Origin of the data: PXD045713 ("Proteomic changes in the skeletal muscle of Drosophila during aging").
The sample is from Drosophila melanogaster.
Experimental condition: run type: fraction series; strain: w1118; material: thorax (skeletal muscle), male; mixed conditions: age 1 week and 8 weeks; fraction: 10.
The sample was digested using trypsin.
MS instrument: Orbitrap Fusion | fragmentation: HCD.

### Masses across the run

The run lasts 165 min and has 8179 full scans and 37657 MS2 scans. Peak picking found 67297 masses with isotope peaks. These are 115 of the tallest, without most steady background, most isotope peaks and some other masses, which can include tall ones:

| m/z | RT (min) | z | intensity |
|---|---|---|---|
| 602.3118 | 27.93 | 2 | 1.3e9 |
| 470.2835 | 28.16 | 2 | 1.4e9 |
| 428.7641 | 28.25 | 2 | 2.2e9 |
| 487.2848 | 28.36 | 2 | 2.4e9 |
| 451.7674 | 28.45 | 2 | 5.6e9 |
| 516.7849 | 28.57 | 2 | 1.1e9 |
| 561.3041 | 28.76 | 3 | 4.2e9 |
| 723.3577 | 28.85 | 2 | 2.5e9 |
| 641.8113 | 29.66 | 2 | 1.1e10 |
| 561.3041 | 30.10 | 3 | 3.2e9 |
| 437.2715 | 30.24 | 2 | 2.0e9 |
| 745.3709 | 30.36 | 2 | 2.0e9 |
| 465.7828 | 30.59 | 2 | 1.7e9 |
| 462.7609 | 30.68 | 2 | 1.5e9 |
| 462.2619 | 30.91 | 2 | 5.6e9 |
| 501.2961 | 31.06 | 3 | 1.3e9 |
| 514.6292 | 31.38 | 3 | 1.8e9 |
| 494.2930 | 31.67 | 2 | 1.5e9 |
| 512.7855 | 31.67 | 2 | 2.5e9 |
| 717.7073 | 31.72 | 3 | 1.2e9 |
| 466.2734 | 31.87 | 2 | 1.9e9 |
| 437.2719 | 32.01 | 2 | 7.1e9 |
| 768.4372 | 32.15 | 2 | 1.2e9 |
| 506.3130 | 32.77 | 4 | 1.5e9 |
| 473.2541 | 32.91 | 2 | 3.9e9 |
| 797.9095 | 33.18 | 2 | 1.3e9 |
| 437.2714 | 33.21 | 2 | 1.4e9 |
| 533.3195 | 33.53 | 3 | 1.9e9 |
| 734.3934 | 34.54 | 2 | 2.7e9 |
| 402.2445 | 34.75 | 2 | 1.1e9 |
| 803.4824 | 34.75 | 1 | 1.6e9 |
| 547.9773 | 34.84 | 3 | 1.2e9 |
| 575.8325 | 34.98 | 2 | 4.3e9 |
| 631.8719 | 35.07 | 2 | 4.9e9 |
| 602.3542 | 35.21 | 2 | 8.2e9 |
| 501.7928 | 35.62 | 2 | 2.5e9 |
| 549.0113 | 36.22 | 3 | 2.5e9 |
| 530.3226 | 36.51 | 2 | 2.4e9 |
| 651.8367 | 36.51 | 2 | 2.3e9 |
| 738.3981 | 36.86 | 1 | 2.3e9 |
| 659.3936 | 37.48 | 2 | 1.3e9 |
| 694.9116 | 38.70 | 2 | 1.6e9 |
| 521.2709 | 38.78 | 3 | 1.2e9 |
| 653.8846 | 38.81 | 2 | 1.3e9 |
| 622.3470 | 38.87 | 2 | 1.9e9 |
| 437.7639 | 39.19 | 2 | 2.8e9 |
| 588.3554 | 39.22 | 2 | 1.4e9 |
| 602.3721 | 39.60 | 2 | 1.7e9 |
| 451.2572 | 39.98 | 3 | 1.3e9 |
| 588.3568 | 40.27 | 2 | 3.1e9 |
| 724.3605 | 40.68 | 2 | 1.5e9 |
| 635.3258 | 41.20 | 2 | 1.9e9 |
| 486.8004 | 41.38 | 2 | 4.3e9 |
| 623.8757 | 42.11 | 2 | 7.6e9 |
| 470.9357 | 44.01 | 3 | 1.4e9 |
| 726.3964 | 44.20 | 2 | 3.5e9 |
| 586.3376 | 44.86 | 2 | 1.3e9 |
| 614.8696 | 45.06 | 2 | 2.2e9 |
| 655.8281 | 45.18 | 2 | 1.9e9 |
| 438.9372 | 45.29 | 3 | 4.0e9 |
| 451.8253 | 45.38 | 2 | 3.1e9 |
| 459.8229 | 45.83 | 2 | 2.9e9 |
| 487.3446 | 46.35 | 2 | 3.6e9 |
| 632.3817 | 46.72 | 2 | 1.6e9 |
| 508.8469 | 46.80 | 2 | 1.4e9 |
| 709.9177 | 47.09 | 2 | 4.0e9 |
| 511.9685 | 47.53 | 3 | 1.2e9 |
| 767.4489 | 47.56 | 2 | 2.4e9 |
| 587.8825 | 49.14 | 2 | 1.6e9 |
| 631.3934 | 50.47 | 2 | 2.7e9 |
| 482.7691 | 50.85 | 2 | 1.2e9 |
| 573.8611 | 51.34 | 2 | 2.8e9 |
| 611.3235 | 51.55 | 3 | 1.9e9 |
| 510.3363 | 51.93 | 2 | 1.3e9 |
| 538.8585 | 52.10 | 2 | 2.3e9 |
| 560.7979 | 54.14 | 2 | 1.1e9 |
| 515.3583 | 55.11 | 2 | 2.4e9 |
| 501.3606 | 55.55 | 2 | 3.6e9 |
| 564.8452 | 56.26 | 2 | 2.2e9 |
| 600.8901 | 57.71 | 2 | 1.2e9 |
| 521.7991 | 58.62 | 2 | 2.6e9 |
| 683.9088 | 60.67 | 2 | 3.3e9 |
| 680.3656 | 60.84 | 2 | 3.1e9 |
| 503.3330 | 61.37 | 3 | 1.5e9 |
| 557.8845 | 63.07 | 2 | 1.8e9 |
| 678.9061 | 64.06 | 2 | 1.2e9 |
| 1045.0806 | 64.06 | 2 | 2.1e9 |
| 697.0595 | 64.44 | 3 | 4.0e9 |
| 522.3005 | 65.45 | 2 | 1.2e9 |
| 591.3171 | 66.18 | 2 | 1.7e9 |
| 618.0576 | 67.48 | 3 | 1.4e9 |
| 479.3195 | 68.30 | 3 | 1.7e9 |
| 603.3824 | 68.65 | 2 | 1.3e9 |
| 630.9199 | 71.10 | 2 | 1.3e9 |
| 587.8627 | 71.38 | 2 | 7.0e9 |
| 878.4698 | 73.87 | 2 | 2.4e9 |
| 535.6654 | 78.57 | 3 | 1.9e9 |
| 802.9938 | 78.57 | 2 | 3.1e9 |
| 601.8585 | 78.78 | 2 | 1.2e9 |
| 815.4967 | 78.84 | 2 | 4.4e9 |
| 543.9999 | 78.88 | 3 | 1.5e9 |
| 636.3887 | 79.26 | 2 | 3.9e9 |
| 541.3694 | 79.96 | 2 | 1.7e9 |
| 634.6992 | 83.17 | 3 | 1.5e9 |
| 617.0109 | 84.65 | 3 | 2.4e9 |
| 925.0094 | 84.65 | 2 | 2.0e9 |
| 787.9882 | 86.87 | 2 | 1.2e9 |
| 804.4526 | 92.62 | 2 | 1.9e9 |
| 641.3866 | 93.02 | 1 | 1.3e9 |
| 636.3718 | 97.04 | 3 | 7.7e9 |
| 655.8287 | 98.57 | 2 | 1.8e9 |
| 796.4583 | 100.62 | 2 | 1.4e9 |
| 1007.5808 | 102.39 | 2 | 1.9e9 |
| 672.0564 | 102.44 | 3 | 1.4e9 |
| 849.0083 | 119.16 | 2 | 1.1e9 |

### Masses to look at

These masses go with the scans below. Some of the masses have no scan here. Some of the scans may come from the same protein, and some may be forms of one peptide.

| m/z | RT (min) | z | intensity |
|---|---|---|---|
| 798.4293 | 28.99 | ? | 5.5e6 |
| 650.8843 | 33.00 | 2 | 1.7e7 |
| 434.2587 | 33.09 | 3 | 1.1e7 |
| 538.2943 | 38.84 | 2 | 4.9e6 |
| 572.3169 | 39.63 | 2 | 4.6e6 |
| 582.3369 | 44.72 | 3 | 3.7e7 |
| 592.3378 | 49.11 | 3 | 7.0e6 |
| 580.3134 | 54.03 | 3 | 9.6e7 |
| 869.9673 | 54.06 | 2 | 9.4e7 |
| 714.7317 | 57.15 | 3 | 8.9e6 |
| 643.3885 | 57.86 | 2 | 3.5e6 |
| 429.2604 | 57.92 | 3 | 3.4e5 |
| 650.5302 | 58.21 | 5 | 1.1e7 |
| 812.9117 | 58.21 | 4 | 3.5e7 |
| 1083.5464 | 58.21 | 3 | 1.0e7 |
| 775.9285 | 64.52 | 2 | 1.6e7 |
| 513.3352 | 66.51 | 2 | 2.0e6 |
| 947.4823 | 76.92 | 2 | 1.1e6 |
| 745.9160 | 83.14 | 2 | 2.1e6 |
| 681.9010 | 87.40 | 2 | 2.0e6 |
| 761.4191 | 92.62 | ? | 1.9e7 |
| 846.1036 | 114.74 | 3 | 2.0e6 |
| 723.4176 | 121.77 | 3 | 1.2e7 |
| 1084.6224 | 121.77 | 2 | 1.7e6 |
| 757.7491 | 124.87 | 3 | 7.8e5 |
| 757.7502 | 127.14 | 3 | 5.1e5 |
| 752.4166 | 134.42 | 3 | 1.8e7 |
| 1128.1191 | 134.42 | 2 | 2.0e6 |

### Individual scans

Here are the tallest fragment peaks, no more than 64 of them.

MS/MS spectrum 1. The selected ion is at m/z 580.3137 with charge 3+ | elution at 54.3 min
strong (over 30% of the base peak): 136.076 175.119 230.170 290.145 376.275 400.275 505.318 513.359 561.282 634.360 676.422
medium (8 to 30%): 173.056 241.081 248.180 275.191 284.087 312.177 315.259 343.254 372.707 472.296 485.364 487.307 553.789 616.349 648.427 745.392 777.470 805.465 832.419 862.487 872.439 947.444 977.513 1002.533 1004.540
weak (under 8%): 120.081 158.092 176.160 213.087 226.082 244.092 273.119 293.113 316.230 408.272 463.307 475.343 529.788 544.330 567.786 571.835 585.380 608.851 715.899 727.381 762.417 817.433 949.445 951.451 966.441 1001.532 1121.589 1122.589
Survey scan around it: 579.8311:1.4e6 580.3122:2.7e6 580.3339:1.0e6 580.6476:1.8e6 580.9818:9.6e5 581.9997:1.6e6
Candidate: (tmt)-IGIYEGDQEEK(tmt) (confidence 0.99)
Protein: Protein windpipe (wdp, Q9W266)
Ion assignments:
376.275,y1+
505.318,y2+
634.360,y3+
762.417,y4+
343.254,b1+
400.275,b2+
513.359,b3+
676.422,b4+
805.465,b5+
862.487,b6+
977.513,b7+
487.307,y2-H2O+
616.349,y3-H2O+
745.392,y4-NH3+
372.707,y4-H2O++
315.259,a1+
485.364,a3+
648.427,a4+
777.470,a5+
173.056,int GD
244.092,int DQ
293.113,int YE
136.076,Y immonium
230.170,cleaved tag

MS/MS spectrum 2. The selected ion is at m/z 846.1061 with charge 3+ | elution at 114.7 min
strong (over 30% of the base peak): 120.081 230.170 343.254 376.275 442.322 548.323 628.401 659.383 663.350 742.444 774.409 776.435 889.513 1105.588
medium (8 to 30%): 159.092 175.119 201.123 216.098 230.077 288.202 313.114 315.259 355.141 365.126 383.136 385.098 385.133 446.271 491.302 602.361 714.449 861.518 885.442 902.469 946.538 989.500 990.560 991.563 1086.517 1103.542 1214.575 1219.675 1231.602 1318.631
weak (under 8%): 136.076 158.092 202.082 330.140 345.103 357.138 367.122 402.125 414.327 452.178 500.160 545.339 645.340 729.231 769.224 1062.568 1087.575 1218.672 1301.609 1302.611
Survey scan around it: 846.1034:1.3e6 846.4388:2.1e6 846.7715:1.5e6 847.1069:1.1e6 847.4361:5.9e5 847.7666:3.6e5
Candidate: (tmt)-LVWNFTDISQNSQDGGVGTLR (confidence 0.99)
Protein: AT02057p (Sgip1, Q6AWD5)
Ion assignments:
175.119,y1+
288.202,y2+
446.271,y4+
545.339,y5+
602.361,y6+
659.383,y7+
774.409,y8+
902.469,y9+
989.500,y10+
1103.542,y11+
1231.602,y12+
1318.631,y13+
343.254,b1+
442.322,b2+
628.401,b3+
742.444,b4+
889.513,b5+
990.560,b6+
1105.588,b7+
1218.672,b8+
158.092,y1-NH3+
885.442,y9-NH3+
1086.517,y11-NH3+
1214.575,y12-NH3+
1301.609,y13-NH3+
1087.575,b7-H2O+
315.259,a1+
414.327,a2+
714.449,a4+
861.518,a5+
201.123,int IS
202.082,int NS
216.098,int SQ
230.077,int DGG
330.140,int SQN
120.081,F immonium
159.092,W immonium
230.170,cleaved tag
991.563,b6+ isotope
1219.675,b8+ isotope
1302.611,y13-NH3+ isotope

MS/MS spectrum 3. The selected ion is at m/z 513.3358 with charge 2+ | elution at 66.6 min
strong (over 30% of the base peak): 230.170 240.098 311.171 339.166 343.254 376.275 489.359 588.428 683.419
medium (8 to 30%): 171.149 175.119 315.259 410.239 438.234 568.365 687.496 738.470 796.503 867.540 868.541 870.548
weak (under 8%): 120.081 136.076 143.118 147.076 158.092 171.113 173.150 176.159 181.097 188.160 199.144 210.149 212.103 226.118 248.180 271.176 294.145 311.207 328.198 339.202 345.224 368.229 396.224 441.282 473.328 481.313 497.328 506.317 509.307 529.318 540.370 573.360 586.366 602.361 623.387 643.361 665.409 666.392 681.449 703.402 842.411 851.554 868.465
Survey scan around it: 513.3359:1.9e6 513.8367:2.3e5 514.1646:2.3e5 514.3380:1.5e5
Candidate: (tmt)-LPGAIGLR (confidence 0.99)
Protein: Chemosensory protein B 38a (CheB38a, Q7KT13)
Ion assignments:
175.119,y1+
345.224,y3+
586.366,y6+
683.419,y7+
343.254,b1+
497.328,b3+
568.365,b4+
681.449,b5+
738.470,b6+
851.554,b7+
158.092,y1-NH3+
271.176,y2-NH3+
328.198,y3-NH3+
441.282,y4-NH3+
666.392,y7-NH3+
315.259,a1+
540.370,a4+
226.118,int PGA
339.202,int PGAI
396.224,int PGAIG
509.307,int PGAIGL
230.170,cleaved tag

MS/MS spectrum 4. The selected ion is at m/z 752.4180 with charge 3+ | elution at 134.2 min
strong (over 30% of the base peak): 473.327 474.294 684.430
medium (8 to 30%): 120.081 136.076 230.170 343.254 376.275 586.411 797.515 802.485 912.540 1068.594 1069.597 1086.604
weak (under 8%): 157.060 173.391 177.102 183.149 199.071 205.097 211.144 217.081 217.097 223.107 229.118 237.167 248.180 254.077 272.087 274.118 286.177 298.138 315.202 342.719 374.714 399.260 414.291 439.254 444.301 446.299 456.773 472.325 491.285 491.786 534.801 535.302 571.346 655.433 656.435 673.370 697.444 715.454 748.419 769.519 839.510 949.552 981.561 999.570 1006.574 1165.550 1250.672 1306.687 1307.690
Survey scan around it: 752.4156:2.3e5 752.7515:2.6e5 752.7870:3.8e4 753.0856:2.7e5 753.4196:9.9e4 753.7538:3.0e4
Candidate: (tmt)-LMPLIDSSYGFSELPK(tmt) (confidence 0.99)
Protein: NAD(P)H oxidoreductase RTN4IP1, mitochondrial (Rtn4ip1, Q8IPZ3)
Ion assignments:
376.275,y1+
473.327,y2+
237.167,y2++
586.411,y3+
715.454,y4+
802.485,y5+
949.552,y6+
1006.574,y7+
343.254,b1+
474.294,b2+
571.346,b3+
684.430,b4+
797.515,b5+
912.540,b6+
999.570,b7+
1086.604,b8+
1306.687,b10+
697.444,y4-H2O+
981.561,b7-H2O+
1068.594,b8-H2O+
446.299,a2+
656.435,a4+
769.519,a5+
177.102,int GF-CO
183.149,int PL-CO
199.071,int SE-H2O
205.097,int GF
211.144,int PL
217.081,int SE
229.118,int ID
439.254,int PLID
120.081,F immonium
136.076,Y immonium
230.170,cleaved tag
1069.597,b8-H2O+ isotope
1307.690,b10+ isotope

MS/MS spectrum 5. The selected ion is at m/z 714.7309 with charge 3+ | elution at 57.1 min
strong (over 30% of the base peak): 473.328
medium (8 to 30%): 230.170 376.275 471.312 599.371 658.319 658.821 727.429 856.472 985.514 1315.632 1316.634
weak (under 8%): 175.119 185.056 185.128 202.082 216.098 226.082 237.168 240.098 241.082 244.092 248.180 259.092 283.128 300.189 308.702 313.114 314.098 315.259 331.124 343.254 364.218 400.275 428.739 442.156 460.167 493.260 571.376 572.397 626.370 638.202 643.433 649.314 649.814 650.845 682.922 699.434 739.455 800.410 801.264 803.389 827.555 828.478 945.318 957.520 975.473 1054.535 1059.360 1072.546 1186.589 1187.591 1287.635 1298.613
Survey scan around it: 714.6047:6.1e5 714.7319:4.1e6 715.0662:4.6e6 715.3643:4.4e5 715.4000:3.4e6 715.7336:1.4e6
Candidate: (tmt)-LQQQEESNEIAAVPK(tmt) (confidence 0.99)
Protein: Non-lysosomal glucosylceramidase (CG33090, Q7KT91)
Ion assignments:
376.275,y1+
473.328,y2+
237.168,y2++
572.397,y3+
643.433,y4+
827.555,y6+
343.254,b1+
471.312,b2+
599.371,b3+
727.429,b4+
856.472,b5+
985.514,b6+
1072.546,b7+
1186.589,b8+
1315.632,b9+
1054.535,b7-H2O+
1298.613,b9-NH3+
315.259,a1+
571.376,a3+
699.434,a4+
828.478,a5+
957.520,a6+
1287.635,a9+
185.128,int IA
202.082,int SN
216.098,int NE-CO
226.082,int NE-H2O
241.082,int EE-H2O
244.092,int NE
259.092,int EE
313.114,int ESN-H2O
331.124,int ESN
460.167,int EESN
230.170,cleaved tag
1187.591,b8+ isotope
1316.634,b9+ isotope

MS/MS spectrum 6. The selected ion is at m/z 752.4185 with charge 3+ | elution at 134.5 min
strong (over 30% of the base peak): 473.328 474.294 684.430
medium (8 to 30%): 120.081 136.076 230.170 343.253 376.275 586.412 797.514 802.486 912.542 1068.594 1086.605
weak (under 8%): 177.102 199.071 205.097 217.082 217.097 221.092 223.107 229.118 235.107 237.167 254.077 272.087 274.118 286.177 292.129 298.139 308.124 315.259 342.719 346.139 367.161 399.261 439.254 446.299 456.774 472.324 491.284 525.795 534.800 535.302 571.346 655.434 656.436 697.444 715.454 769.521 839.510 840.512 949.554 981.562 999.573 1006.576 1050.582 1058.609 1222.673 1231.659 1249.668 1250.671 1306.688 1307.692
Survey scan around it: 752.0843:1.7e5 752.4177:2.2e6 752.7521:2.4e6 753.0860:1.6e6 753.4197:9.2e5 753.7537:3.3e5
The same precursor as scan 4 and at about the same time. The peaks in common include that scan's y1+, y2+, y2++, y3+, y4+, y5+, y6+ and y7+.
Candidate: (tmt)-LMPLIDSSYGFSELPK(tmt) (confidence 0.99)
Protein: NAD(P)H oxidoreductase RTN4IP1, mitochondrial (Rtn4ip1, Q8IPZ3)
Ion assignments:
376.275,y1+
473.328,y2+
237.167,y2++
586.412,y3+
715.454,y4+
802.486,y5+
949.554,y6+
1006.576,y7+
343.253,b1+
474.294,b2+
571.346,b3+
684.430,b4+
797.514,b5+
912.542,b6+
999.573,b7+
1086.605,b8+
1249.668,b9+
1306.688,b10+
697.444,y4-H2O+
981.562,b7-H2O+
1068.594,b8-H2O+
1231.659,b9-H2O+
315.259,a1+
446.299,a2+
656.436,a4+
769.521,a5+
1058.609,a8+
177.102,int GF-CO
199.071,int SE-H2O
205.097,int GF
217.082,int SE
217.097,int FS-H2O
221.092,int YG
229.118,int ID
235.107,int FS
274.118,int GFS-H2O
292.129,int GFS
308.124,int SYG
439.254,int PLID
120.081,F immonium
136.076,Y immonium
230.170,cleaved tag
1250.671,b9+ isotope
1307.692,b10+ isotope

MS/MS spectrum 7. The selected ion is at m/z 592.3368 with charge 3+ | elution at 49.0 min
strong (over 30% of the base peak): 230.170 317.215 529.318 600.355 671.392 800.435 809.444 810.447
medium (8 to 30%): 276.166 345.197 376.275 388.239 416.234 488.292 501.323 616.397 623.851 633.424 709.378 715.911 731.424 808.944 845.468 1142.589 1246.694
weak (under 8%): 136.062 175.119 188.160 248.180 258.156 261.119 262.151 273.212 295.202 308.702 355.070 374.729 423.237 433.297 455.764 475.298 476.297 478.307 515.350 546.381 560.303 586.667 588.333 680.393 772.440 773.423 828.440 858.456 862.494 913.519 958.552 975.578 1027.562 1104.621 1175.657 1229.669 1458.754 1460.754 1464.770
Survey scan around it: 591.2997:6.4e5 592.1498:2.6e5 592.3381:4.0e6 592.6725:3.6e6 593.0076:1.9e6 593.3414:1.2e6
Candidate: (tmt)-DAIAAELNDTRK(tmt) (confidence 0.90)
Protein: Non-lysosomal glucosylceramidase (CG33090, Q7KT91)
Ion assignments:
376.275,y1+
633.424,y3+
317.215,y3++
374.729,y4++
862.494,y5+
975.578,y6+
488.292,y6++
1104.621,y7+
1175.657,y8+
588.333,y8++
1246.694,y9+
623.851,y9++
680.393,y10++
715.911,y11++
345.197,b1+
416.234,b2+
529.318,b3+
600.355,b4+
671.392,b5+
800.435,b6+
913.519,b7+
1027.562,b8+
1142.589,b9+
515.350,y2-NH3+
616.397,y3-NH3+
308.702,y3-NH3++
731.424,y4-NH3+
845.468,y5-NH3+
423.237,y5-NH3++
958.552,y6-NH3+
1229.669,y9-NH3+
388.239,a2+
501.323,a3+
772.440,a6+
586.667,p-NH3+++
258.156,int TR
230.170,cleaved tag

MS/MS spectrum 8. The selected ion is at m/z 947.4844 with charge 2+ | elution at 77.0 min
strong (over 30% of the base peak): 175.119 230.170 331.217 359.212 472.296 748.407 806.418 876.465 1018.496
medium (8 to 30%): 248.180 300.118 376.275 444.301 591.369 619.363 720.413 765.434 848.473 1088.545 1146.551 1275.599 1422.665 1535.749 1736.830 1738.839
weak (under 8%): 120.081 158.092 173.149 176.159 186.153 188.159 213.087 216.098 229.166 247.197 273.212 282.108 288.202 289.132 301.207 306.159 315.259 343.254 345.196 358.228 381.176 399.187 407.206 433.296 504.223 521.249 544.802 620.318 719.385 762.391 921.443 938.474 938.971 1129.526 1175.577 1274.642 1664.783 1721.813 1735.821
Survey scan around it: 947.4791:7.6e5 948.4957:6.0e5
Candidate: (tmt)-EIFEQPDSVVNTMR (confidence 0.99)
Protein: glutamine--fructose-6-phosphate transaminase (isomerizing) (Gfat1, Q9Y093)
Ion assignments:
175.119,y1+
306.159,y2+
407.206,y3+
521.249,y4+
620.318,y5+
719.385,y6+
806.418,y7+
921.443,y8+
1018.496,y9+
1146.551,y10+
1275.599,y11+
1422.665,y12+
1535.749,y13+
359.212,b1+
472.296,b2+
619.363,b3+
748.407,b4+
876.465,b5+
1088.545,b7+
1175.577,b8+
1274.642,b9+
158.092,y1-NH3+
289.132,y2-NH3+
504.223,y4-NH3+
1129.526,y10-NH3+
331.217,a1+
444.301,a2+
591.369,a3+
720.413,a4+
848.473,a5+
938.474,p-H2O++
938.971,p-NH3++
213.087,int PD
216.098,int NT
282.108,int PDS-H2O
300.118,int PDS
399.187,int PDSV
120.081,F immonium
230.170,cleaved tag

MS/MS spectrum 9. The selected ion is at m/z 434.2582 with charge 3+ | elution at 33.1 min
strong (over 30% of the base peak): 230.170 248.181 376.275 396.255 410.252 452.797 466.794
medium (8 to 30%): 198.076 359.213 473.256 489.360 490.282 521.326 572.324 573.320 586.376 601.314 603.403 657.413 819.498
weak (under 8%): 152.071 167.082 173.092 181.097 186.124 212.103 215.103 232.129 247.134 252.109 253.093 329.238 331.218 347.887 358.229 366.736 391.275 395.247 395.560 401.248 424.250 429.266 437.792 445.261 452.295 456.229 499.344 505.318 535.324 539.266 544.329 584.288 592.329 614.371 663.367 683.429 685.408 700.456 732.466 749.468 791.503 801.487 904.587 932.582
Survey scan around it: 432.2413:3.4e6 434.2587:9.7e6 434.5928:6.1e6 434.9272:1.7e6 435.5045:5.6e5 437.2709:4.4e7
Candidate: (tmt)-ENQPNLK(tmt) (confidence 0.99)
Protein: La-related protein 1 (larp, Q9VAW5)
Ion assignments:
376.275,y1+
489.360,y2+
603.403,y3+
700.456,y4+
359.213,b1+
473.256,b2+
601.314,b3+
586.376,y3-NH3+
683.429,y4-NH3+
456.229,b2-NH3+
584.288,b3-NH3+
331.218,a1+
445.261,a2+
573.320,a3+
230.170,cleaved tag

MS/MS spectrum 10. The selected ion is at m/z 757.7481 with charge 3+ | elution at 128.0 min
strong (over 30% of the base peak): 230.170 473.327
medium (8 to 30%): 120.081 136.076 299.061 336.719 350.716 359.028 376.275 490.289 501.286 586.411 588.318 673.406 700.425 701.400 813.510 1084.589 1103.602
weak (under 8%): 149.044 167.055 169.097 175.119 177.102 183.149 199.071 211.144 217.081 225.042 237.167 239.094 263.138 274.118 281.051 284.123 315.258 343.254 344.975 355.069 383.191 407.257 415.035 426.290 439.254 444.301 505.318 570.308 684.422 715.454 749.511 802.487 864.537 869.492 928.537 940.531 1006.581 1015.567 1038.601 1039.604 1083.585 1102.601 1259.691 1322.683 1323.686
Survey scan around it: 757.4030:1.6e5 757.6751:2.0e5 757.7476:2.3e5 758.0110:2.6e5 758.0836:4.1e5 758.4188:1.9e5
Relative to scan 6, the neutral mass is about 15.99 Da heavier. The peaks in common include scan 6's b1+, y1+, y2+, y2++, y3+, y4+, y5+ and y7+. Shifted by that mass: that scan's b2+ to 490.289, b4+ to 700.425, b5+ to 813.510, b6+ to 928.537, b7+ to 1015.567.
Candidate: (tmt)-LM(ox)PLIDSSYGFSELPK(tmt) (confidence 0.99)
Protein: NAD(P)H oxidoreductase RTN4IP1, mitochondrial (Rtn4ip1, Q8IPZ3)
Ion assignments:
376.275,y1+
473.327,y2+
237.167,y2++
586.411,y3+
715.454,y4+
802.487,y5+
1006.581,y7+
343.254,b1+
490.289,b2+
700.425,b4+
813.510,b5+
928.537,b6+
1015.567,b7+
1102.601,b8+
1322.683,b10+
426.290,b2-CH4SO+
749.511,b5-CH4SO+
864.537,b6-CH4SO+
1038.601,b8-CH4SO+
1084.589,b8-H2O+
315.258,a1+
183.149,int PL-CO
199.071,int SE-H2O
211.144,int PL
217.081,int SE
439.254,int PLID
120.081,F immonium
136.076,Y immonium
230.170,cleaved tag
1039.604,b8-CH4SO+ isotope
1103.602,b8+ isotope
1323.686,b10+ isotope

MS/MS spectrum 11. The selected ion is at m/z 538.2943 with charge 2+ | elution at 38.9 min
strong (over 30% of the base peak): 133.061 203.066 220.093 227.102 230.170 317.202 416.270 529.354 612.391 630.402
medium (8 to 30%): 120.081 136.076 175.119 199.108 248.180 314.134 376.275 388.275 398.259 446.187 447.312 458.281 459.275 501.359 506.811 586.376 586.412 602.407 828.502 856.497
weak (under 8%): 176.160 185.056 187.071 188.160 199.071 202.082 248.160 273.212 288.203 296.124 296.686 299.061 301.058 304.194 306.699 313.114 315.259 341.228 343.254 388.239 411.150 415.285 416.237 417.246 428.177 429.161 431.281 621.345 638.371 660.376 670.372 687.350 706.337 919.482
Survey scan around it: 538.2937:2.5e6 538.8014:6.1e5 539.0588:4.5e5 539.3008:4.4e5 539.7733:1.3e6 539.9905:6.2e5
Candidate: (tmt)-SVITPESN (confidence 0.99)
Protein: Protein VAC14 homolog (CG5608, Q8T989)
Ion assignments:
133.061,y1+
220.093,y2+
446.187,y4+
317.202,b1+
416.270,b2+
529.354,b3+
630.402,b4+
856.497,b6+
202.082,y2-H2O+
203.066,y2-NH3+
428.177,y4-H2O+
429.161,y4-NH3+
398.259,b2-H2O+
612.391,b4-H2O+
388.275,a2+
501.359,a3+
602.407,a4+
828.502,a6+
199.108,int TP
227.102,int PE
296.124,int PES-H2O
314.134,int PES
230.170,cleaved tag

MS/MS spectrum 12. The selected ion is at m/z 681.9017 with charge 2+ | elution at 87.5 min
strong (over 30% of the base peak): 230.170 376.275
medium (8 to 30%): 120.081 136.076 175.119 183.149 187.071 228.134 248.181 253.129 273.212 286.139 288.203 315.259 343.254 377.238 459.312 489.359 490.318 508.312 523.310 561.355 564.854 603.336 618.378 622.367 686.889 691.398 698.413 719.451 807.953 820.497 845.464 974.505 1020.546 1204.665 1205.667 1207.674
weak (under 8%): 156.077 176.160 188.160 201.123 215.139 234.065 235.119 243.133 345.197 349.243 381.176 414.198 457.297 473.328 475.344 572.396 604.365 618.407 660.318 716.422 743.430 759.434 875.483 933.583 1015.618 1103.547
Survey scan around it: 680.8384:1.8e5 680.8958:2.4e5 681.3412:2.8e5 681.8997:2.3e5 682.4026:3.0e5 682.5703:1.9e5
Candidate: (tmt)-INFSPSISLR (confidence 0.99)
Protein: Nucleosomal histone kinase 1 (ball, Q7KRY6)
Ion assignments:
175.119,y1+
288.203,y2+
759.434,y7+
1020.546,y9+
343.254,b1+
457.297,b2+
604.365,b3+
691.398,b4+
875.483,b6+
315.259,a1+
120.081,F immonium
230.170,cleaved tag

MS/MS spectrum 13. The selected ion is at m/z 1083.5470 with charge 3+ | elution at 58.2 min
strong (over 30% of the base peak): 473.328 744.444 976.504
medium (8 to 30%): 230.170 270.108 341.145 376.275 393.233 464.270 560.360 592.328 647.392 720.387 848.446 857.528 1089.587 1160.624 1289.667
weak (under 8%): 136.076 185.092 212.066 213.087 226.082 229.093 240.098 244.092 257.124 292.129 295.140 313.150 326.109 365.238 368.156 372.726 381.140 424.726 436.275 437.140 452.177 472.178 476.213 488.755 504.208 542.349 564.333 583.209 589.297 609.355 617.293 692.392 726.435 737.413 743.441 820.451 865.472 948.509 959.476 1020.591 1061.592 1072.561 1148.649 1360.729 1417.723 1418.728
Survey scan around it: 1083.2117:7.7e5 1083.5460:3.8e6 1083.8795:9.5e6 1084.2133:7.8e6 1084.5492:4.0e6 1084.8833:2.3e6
Candidate: (tmt)-YAQQQQLAEQNNNEPDGAYLPSSPK(tmt) (confidence 0.99)
Protein: Protein windpipe (wdp, Q9W266)
Ion assignments:
376.275,y1+
473.328,y2+
560.360,y3+
647.392,y4+
744.444,y5+
372.726,y5++
857.528,y6+
1020.591,y7+
1148.649,y9+
1360.729,y11+
393.233,b1+
464.270,b2+
592.328,b3+
720.387,b4+
848.446,b5+
976.504,b6+
1089.587,b7+
1160.624,b8+
1289.667,b9+
1417.723,b10+
542.349,y3-H2O+
726.435,y5-H2O+
959.476,b6-NH3+
1072.561,b7-NH3+
365.238,a1+
436.275,a2+
564.333,a3+
692.392,a4+
820.451,a5+
948.509,a6+
1061.592,a7+
185.092,int PS
213.087,int PD
226.082,int NE-H2O
229.093,int NN
244.092,int NE
257.124,int QQ
270.108,int PDG
292.129,int GAY
341.145,int NEP
472.178,int NNNE
504.208,int PDGAY
617.293,int PDGAYL
136.076,Y immonium
230.170,cleaved tag
1418.728,b10+ isotope

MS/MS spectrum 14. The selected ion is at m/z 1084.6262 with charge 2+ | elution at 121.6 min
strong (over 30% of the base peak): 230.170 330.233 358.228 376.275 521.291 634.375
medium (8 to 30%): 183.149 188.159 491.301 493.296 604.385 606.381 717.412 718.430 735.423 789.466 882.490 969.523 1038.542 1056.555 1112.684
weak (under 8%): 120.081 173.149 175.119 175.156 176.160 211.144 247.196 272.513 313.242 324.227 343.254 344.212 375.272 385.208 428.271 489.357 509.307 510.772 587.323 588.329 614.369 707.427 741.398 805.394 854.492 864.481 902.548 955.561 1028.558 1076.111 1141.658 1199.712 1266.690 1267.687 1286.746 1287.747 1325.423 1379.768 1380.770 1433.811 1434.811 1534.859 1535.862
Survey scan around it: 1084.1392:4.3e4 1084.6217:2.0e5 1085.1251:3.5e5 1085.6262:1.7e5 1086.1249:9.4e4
Candidate: (tmt)-QYITFSSPLLANIDK(tmt) (confidence 0.99)
Protein: NAD(P)H oxidoreductase RTN4IP1, mitochondrial (Rtn4ip1, Q8IPZ3)
Ion assignments:
376.275,y1+
491.301,y2+
604.385,y3+
718.430,y4+
789.466,y5+
902.548,y6+
1112.684,y8+
1199.712,y9+
1286.746,y10+
1433.811,y11+
717.412,y11++
1534.859,y12+
358.228,b1+
521.291,b2+
634.375,b3+
735.423,b4+
882.490,b5+
969.523,b6+
1056.555,b7+
1266.690,b9+
1379.768,b10+
864.481,b5-H2O+
1038.542,b7-H2O+
330.233,a1+
493.296,a2+
606.381,a3+
707.427,a4+
854.492,a5+
1028.558,a7+
1076.111,p-NH3++
183.149,int PL-CO
211.144,int PL
324.227,int PLL
385.208,int SSPL
509.307,int PLLAN
120.081,F immonium
230.170,cleaved tag
1287.747,y10+ isotope
1434.811,y11+ isotope
1535.862,y12+ isotope

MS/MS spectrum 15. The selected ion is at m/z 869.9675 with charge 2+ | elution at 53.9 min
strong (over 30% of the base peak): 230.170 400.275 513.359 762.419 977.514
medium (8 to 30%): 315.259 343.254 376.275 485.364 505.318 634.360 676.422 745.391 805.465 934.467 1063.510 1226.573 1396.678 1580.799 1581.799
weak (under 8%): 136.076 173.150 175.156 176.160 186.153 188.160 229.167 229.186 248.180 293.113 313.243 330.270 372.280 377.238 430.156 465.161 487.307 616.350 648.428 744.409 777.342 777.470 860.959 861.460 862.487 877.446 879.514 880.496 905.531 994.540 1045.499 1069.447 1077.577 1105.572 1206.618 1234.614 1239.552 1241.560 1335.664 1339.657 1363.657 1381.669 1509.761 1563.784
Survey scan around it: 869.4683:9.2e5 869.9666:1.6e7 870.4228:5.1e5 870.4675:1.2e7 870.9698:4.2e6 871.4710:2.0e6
The same neutral mass as scan 1, at another charge and at about the same time. The peaks in common include scan 1's b4+, b5+, b6+, b7+, y1+, y2+, y3+ and y4+.
Candidate: (tmt)-IGIYEGDQEEK(tmt) (confidence 0.99)
Protein: Protein windpipe (wdp, Q9W266)
Ion assignments:
376.275,y1+
505.318,y2+
634.360,y3+
762.419,y4+
877.446,y5+
934.467,y6+
1063.510,y7+
1226.573,y8+
1339.657,y9+
1396.678,y10+
343.254,b1+
400.275,b2+
513.359,b3+
676.422,b4+
805.465,b5+
862.487,b6+
977.514,b7+
1105.572,b8+
1234.614,b9+
1363.657,b10+
487.307,y2-H2O+
616.350,y3-H2O+
744.409,y4-H2O+
745.391,y4-NH3+
1045.499,y7-H2O+
315.259,a1+
372.280,a2+
485.364,a3+
648.428,a4+
777.470,a5+
1077.577,a8+
1206.618,a9+
1335.664,a10+
860.959,p-H2O++
861.460,p-NH3++
293.113,int YE
430.156,int EGDQ
465.161,int YEGD
136.076,Y immonium
230.170,cleaved tag

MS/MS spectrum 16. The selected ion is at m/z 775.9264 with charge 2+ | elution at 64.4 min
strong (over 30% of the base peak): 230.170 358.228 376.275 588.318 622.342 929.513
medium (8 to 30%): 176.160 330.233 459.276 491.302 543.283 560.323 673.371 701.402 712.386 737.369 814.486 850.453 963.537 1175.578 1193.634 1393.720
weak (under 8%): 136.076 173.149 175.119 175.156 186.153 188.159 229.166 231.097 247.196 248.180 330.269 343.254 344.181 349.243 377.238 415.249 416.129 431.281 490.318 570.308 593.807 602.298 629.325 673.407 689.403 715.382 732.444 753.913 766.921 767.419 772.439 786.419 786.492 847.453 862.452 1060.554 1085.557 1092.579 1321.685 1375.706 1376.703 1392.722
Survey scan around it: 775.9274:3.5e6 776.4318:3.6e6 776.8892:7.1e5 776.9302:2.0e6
Candidate: (tmt)-QTELLDMDK(tmt) (confidence 0.99)
Protein: Protein windpipe (wdp, Q9W266)
Ion assignments:
376.275,y1+
491.302,y2+
622.342,y3+
737.369,y4+
850.453,y5+
963.537,y6+
1092.579,y7+
1193.634,y8+
358.228,b1+
459.276,b2+
588.318,b3+
701.402,b4+
814.486,b5+
929.513,b6+
1060.554,b7+
1175.578,b8+
570.308,b3-H2O+
330.233,a1+
431.281,a2+
560.323,a3+
673.407,a4+
786.492,a5+
766.921,p-H2O++
767.419,p-NH3++
231.097,int TE
344.181,int TEL
230.170,cleaved tag

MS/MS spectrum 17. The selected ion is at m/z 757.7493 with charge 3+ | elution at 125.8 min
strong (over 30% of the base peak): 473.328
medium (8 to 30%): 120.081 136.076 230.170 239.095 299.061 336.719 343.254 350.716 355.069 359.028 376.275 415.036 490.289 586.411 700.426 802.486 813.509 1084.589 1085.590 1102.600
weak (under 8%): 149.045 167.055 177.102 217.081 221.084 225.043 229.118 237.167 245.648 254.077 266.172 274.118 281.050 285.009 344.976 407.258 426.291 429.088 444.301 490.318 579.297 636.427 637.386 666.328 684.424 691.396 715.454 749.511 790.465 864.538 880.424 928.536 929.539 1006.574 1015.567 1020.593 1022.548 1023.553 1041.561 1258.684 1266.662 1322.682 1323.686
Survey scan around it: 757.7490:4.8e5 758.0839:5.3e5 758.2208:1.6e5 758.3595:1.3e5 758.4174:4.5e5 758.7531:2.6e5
The same precursor as scan 10, but 2 min earlier. The peaks in common include scan 10's b10+, y1+, y2+, y2++, y3+, y4+, y5+ and y7+.
Candidate: (tmt)-LM(ox)PLIDSSYGFSELPK(tmt) (confidence 0.99)
Protein: NAD(P)H oxidoreductase RTN4IP1, mitochondrial (Rtn4ip1, Q8IPZ3)
Ion assignments:
376.275,y1+
473.328,y2+
237.167,y2++
586.411,y3+
715.454,y4+
802.486,y5+
1006.574,y7+
343.254,b1+
490.289,b2+
700.426,b4+
813.509,b5+
928.536,b6+
1015.567,b7+
1102.600,b8+
1322.682,b10+
426.291,b2-CH4SO+
636.427,b4-CH4SO+
749.511,b5-CH4SO+
864.538,b6-CH4SO+
1084.589,b8-H2O+
1258.684,b10-CH4SO+
217.081,int SE
229.118,int ID
120.081,F immonium
136.076,Y immonium
230.170,cleaved tag
1085.590,b8-H2O+ isotope
1323.686,b10+ isotope

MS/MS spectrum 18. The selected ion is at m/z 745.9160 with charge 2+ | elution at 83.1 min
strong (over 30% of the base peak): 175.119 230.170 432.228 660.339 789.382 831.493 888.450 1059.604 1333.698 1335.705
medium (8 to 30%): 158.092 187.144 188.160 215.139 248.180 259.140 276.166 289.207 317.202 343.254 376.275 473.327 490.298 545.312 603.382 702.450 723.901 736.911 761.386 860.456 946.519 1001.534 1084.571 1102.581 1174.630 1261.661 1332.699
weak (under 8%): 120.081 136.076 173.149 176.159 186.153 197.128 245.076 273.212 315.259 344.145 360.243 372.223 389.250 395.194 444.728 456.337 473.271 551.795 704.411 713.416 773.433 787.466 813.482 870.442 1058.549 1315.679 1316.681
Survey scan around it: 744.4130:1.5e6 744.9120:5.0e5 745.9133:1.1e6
Candidate: (tmt)-SDLDEVITLTR (confidence 0.99)
Protein: Survival of motor neuron-related-splicing factor 30 (Spf30, Q95RI7)
Ion assignments:
175.119,y1+
276.166,y2+
389.250,y3+
490.298,y4+
603.382,y5+
702.450,y6+
831.493,y7+
946.519,y8+
1059.604,y9+
1174.630,y10+
317.202,b1+
432.228,b2+
545.312,b3+
660.339,b4+
789.382,b5+
888.450,b6+
1001.534,b7+
1102.581,b8+
158.092,y1-NH3+
259.140,y2-NH3+
372.223,y3-NH3+
473.271,y4-NH3+
813.482,y7-H2O+
870.442,b6-H2O+
1084.571,b8-H2O+
289.207,a1+
761.386,a5+
860.456,a6+
736.911,p-H2O++
187.144,int IT-CO
197.128,int IT-H2O
215.139,int IT
245.076,int DE
344.145,int DLD
230.170,cleaved tag

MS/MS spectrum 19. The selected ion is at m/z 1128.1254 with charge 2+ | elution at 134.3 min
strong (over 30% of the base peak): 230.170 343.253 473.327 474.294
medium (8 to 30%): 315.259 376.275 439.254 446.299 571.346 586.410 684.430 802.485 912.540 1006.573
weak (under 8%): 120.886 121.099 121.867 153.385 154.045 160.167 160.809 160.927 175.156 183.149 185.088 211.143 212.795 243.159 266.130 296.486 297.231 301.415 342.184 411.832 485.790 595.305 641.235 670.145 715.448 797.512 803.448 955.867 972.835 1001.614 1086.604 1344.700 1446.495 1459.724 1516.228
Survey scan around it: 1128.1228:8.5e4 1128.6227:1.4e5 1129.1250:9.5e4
The same neutral mass as scan 6, in a different charge state and at about the same time. Shared peaks include that scan's b6+, b8+, y1+, y2+, y3+, y4+, y5+ and y7+.
Candidate: (tmt)-LMPLIDSSYGFSELPK(tmt) (confidence 0.99)
Protein: NAD(P)H oxidoreductase RTN4IP1, mitochondrial (Rtn4ip1, Q8IPZ3)
Ion assignments:
376.275,y1+
473.327,y2+
586.410,y3+
715.448,y4+
802.485,y5+
1006.573,y7+
343.253,b1+
474.294,b2+
571.346,b3+
684.430,b4+
797.512,b5+
912.540,b6+
1086.604,b8+
315.259,a1+
446.299,a2+
183.149,int PL-CO
211.143,int PL
342.184,int MPL
439.254,int PLID
230.170,cleaved tag

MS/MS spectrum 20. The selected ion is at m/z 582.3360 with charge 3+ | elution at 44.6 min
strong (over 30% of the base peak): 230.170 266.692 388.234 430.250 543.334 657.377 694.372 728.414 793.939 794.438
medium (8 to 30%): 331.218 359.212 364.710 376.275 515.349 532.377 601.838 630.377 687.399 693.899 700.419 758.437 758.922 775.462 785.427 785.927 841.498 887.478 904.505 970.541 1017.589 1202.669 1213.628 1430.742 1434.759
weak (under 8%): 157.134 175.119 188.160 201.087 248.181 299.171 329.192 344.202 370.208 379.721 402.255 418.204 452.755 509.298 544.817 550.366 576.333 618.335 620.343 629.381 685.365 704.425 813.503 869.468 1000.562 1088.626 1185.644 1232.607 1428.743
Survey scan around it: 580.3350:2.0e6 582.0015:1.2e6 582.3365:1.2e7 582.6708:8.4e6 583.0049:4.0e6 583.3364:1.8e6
Candidate: (tmt)-EAINALEAGDRK(tmt) (confidence 0.99)
Protein: Protein Mo25 (Mo25, P91891)
Ion assignments:
376.275,y1+
532.377,y2+
266.692,y2++
704.425,y4+
775.462,y5+
388.234,y5++
904.505,y6+
452.755,y6++
1017.589,y7+
509.298,y7++
1088.626,y8+
544.817,y8++
1202.669,y9+
601.838,y9++
693.899,y11++
359.212,b1+
430.250,b2+
543.334,b3+
657.377,b4+
728.414,b5+
841.498,b6+
970.541,b7+
1213.628,b10+
685.365,b11++
515.349,y2-NH3+
630.377,y3-NH3+
687.399,y4-NH3+
344.202,y4-NH3++
758.437,y5-NH3+
379.721,y5-NH3++
887.478,y6-NH3+
1000.562,y7-NH3+
1185.644,y9-NH3+
331.218,a1+
402.255,a2+
629.381,a4+
700.419,a5+
813.503,a6+
576.333,p-H2O+++
201.087,int EA
299.171,int AIN
370.208,int AINA
230.170,cleaved tag

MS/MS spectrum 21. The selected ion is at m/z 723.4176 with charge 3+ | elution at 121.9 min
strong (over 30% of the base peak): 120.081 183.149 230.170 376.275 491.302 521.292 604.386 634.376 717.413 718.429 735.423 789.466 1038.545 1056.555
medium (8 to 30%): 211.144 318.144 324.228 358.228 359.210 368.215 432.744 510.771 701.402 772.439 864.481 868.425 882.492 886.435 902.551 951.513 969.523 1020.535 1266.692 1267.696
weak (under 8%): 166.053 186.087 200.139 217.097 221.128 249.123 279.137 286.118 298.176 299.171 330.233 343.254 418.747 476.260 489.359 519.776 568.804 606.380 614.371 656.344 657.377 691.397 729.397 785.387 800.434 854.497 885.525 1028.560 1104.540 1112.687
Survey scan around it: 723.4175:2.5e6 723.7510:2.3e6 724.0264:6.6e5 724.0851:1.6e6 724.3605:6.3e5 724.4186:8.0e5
The same neutral mass as scan 14, at another charge and at about the same time. Shared peaks include that scan's y1+, y2+, y3+, y4+, y5+, y6+, y8+ and y11++.
Candidate: (tmt)-QYITFSSPLLANIDK(tmt) (confidence 0.99)
Protein: NAD(P)H oxidoreductase RTN4IP1, mitochondrial (Rtn4ip1, Q8IPZ3)
Ion assignments:
376.275,y1+
491.302,y2+
604.386,y3+
718.429,y4+
789.466,y5+
902.551,y6+
1112.687,y8+
717.413,y11++
358.228,b1+
521.292,b2+
634.376,b3+
735.423,b4+
882.492,b5+
969.523,b6+
1056.555,b7+
1266.692,b9+
701.402,y4-NH3+
772.439,y5-NH3+
885.525,y6-NH3+
864.481,b5-H2O+
951.513,b6-H2O+
1038.545,b7-H2O+
330.233,a1+
606.380,a3+
854.497,a5+
1028.560,a7+
183.149,int PL-CO
186.087,int AN
211.144,int PL
221.128,int TF-CO
249.123,int TF
298.176,int SPL
299.171,int LAN
324.228,int PLL
120.081,F immonium
230.170,cleaved tag
1267.696,b9+ isotope

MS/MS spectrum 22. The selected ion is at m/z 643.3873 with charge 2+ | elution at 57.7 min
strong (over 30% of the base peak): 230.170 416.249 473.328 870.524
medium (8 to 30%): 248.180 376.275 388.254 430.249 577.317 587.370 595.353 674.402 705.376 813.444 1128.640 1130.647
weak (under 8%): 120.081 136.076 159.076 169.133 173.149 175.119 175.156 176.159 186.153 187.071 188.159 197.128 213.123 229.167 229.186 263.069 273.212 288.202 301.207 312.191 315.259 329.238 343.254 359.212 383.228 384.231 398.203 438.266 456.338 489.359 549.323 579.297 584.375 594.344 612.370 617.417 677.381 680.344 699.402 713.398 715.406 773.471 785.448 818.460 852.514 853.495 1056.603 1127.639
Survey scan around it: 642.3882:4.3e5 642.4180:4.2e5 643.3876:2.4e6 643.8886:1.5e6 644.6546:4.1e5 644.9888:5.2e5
Candidate: (tmt)-WPVSNPK(tmt) (confidence 0.99)
Protein: Acinus, isoform A (Acn, Q9VJ12)
Ion assignments:
376.275,y1+
473.328,y2+
587.370,y3+
674.402,y4+
773.471,y5+
870.524,y6+
416.249,b1+
612.370,b3+
699.402,b4+
813.444,b5+
852.514,y6-H2O+
853.495,y6-NH3+
388.254,a1+
584.375,a3+
785.448,a5+
169.133,int PV-CO
197.128,int PV
398.203,int PVSN
230.170,cleaved tag

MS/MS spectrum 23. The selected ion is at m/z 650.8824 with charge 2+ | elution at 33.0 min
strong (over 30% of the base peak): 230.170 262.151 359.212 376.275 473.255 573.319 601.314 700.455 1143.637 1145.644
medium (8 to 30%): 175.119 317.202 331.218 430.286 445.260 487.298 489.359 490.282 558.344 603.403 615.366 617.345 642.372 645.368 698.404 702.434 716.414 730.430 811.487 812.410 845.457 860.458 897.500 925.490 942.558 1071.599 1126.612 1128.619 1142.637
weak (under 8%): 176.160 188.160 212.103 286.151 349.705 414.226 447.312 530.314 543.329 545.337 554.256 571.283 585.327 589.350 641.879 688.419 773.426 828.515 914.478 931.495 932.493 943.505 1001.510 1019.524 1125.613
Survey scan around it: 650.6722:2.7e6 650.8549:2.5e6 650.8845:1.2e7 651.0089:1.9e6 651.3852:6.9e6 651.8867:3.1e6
The same neutral mass as scan 9, at another charge and at about the same time. The peaks in common include scan 9's b1+, b2+, b3+, y1+, y2+, y3+ and y4+.
Candidate: (tmt)-ENQPNLK(tmt) (confidence 0.99)
Protein: La-related protein 1 (larp, Q9VAW5)
Ion assignments:
376.275,y1+
489.359,y2+
603.403,y3+
700.455,y4+
828.515,y5+
942.558,y6+
359.212,b1+
473.255,b2+
601.314,b3+
812.410,b5+
925.490,b6+
811.487,y5-NH3+
331.218,a1+
445.260,a2+
573.319,a3+
897.500,a6+
641.879,p-H2O++
642.372,p-NH3++
212.103,int PN
230.170,cleaved tag

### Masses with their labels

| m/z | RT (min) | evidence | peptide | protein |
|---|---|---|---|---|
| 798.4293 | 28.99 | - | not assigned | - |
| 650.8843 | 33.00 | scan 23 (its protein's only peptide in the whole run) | (tmt)-ENQPNLK(tmt) | larp (rests on one peptide) |
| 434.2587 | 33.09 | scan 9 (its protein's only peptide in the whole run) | (tmt)-ENQPNLK(tmt) | larp (rests on one peptide) |
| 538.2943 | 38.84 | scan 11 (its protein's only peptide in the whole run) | (tmt)-SVITPESN | Protein VAC14 homolog (Q8T989) (rests on one peptide) |
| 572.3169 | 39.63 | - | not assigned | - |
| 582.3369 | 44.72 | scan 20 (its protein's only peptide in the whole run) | (tmt)-EAINALEAGDRK(tmt) | Mo25 (rests on one peptide) |
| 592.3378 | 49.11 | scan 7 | (tmt)-DAIAAELNDTRK(tmt) | CG33090 |
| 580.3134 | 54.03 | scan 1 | (tmt)-IGIYEGDQEEK(tmt) | wdp |
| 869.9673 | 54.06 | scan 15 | (tmt)-IGIYEGDQEEK(tmt) | wdp |
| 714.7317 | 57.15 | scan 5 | (tmt)-LQQQEESNEIAAVPK(tmt) | CG33090 |
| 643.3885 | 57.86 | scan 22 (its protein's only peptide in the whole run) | (tmt)-WPVSNPK(tmt) | Acn (rests on one peptide) |
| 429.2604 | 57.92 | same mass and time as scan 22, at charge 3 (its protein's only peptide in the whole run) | (tmt)-WPVSNPK(tmt) | Acn (rests on one peptide) |
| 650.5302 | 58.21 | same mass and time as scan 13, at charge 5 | (tmt)-YAQQQQLAEQNNNEPDGAYLPSSPK(tmt) | wdp |
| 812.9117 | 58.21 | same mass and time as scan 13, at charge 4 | (tmt)-YAQQQQLAEQNNNEPDGAYLPSSPK(tmt) | wdp |
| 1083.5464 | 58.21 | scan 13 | (tmt)-YAQQQQLAEQNNNEPDGAYLPSSPK(tmt) | wdp |
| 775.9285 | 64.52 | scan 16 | (tmt)-QTELLDMDK(tmt) | wdp |
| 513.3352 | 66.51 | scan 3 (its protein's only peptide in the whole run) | (tmt)-LPGAIGLR | CheB38a (rests on one peptide) |
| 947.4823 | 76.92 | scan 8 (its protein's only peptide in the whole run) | (tmt)-EIFEQPDSVVNTMR | Gfat1 (rests on one peptide) |
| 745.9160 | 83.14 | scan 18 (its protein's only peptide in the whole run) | (tmt)-SDLDEVITLTR | Spf30 (rests on one peptide) |
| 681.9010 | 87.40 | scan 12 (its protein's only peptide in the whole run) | (tmt)-INFSPSISLR | ball (rests on one peptide) |
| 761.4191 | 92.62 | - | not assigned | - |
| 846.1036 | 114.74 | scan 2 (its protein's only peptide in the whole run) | (tmt)-LVWNFTDISQNSQDGGVGTLR | Sgip1 (rests on one peptide) |
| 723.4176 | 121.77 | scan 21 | (tmt)-QYITFSSPLLANIDK(tmt) | Rtn4ip1 |
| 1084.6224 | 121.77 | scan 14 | (tmt)-QYITFSSPLLANIDK(tmt) | Rtn4ip1 |
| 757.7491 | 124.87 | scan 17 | (tmt)-LM(ox)PLIDSSYGFSELPK(tmt) | Rtn4ip1 |
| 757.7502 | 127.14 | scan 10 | (tmt)-LM(ox)PLIDSSYGFSELPK(tmt) | Rtn4ip1 |
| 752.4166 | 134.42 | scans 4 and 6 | (tmt)-LMPLIDSSYGFSELPK(tmt) | Rtn4ip1 |
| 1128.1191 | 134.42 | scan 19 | (tmt)-LMPLIDSSYGFSELPK(tmt) | Rtn4ip1 |

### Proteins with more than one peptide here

- Scans 1, 13, 15 and 16: 3 peptides of Protein windpipe (wdp, Q9W266). These scans cover residues 388-398, 491-499 and 594-618 of its 677 residues.
- Scans 4, 6, 10, 14, 17, 19 and 21: 2 peptides of NAD(P)H oxidoreductase RTN4IP1, mitochondrial (Rtn4ip1, Q8IPZ3). These scans cover residues 307-321 and 374-389 of its 413 residues.
- Scans 5 and 7: 2 peptides of Non-lysosomal glucosylceramidase (CG33090, Q7KT91). These scans cover residues 38-52 and 548-559 of its 948 residues.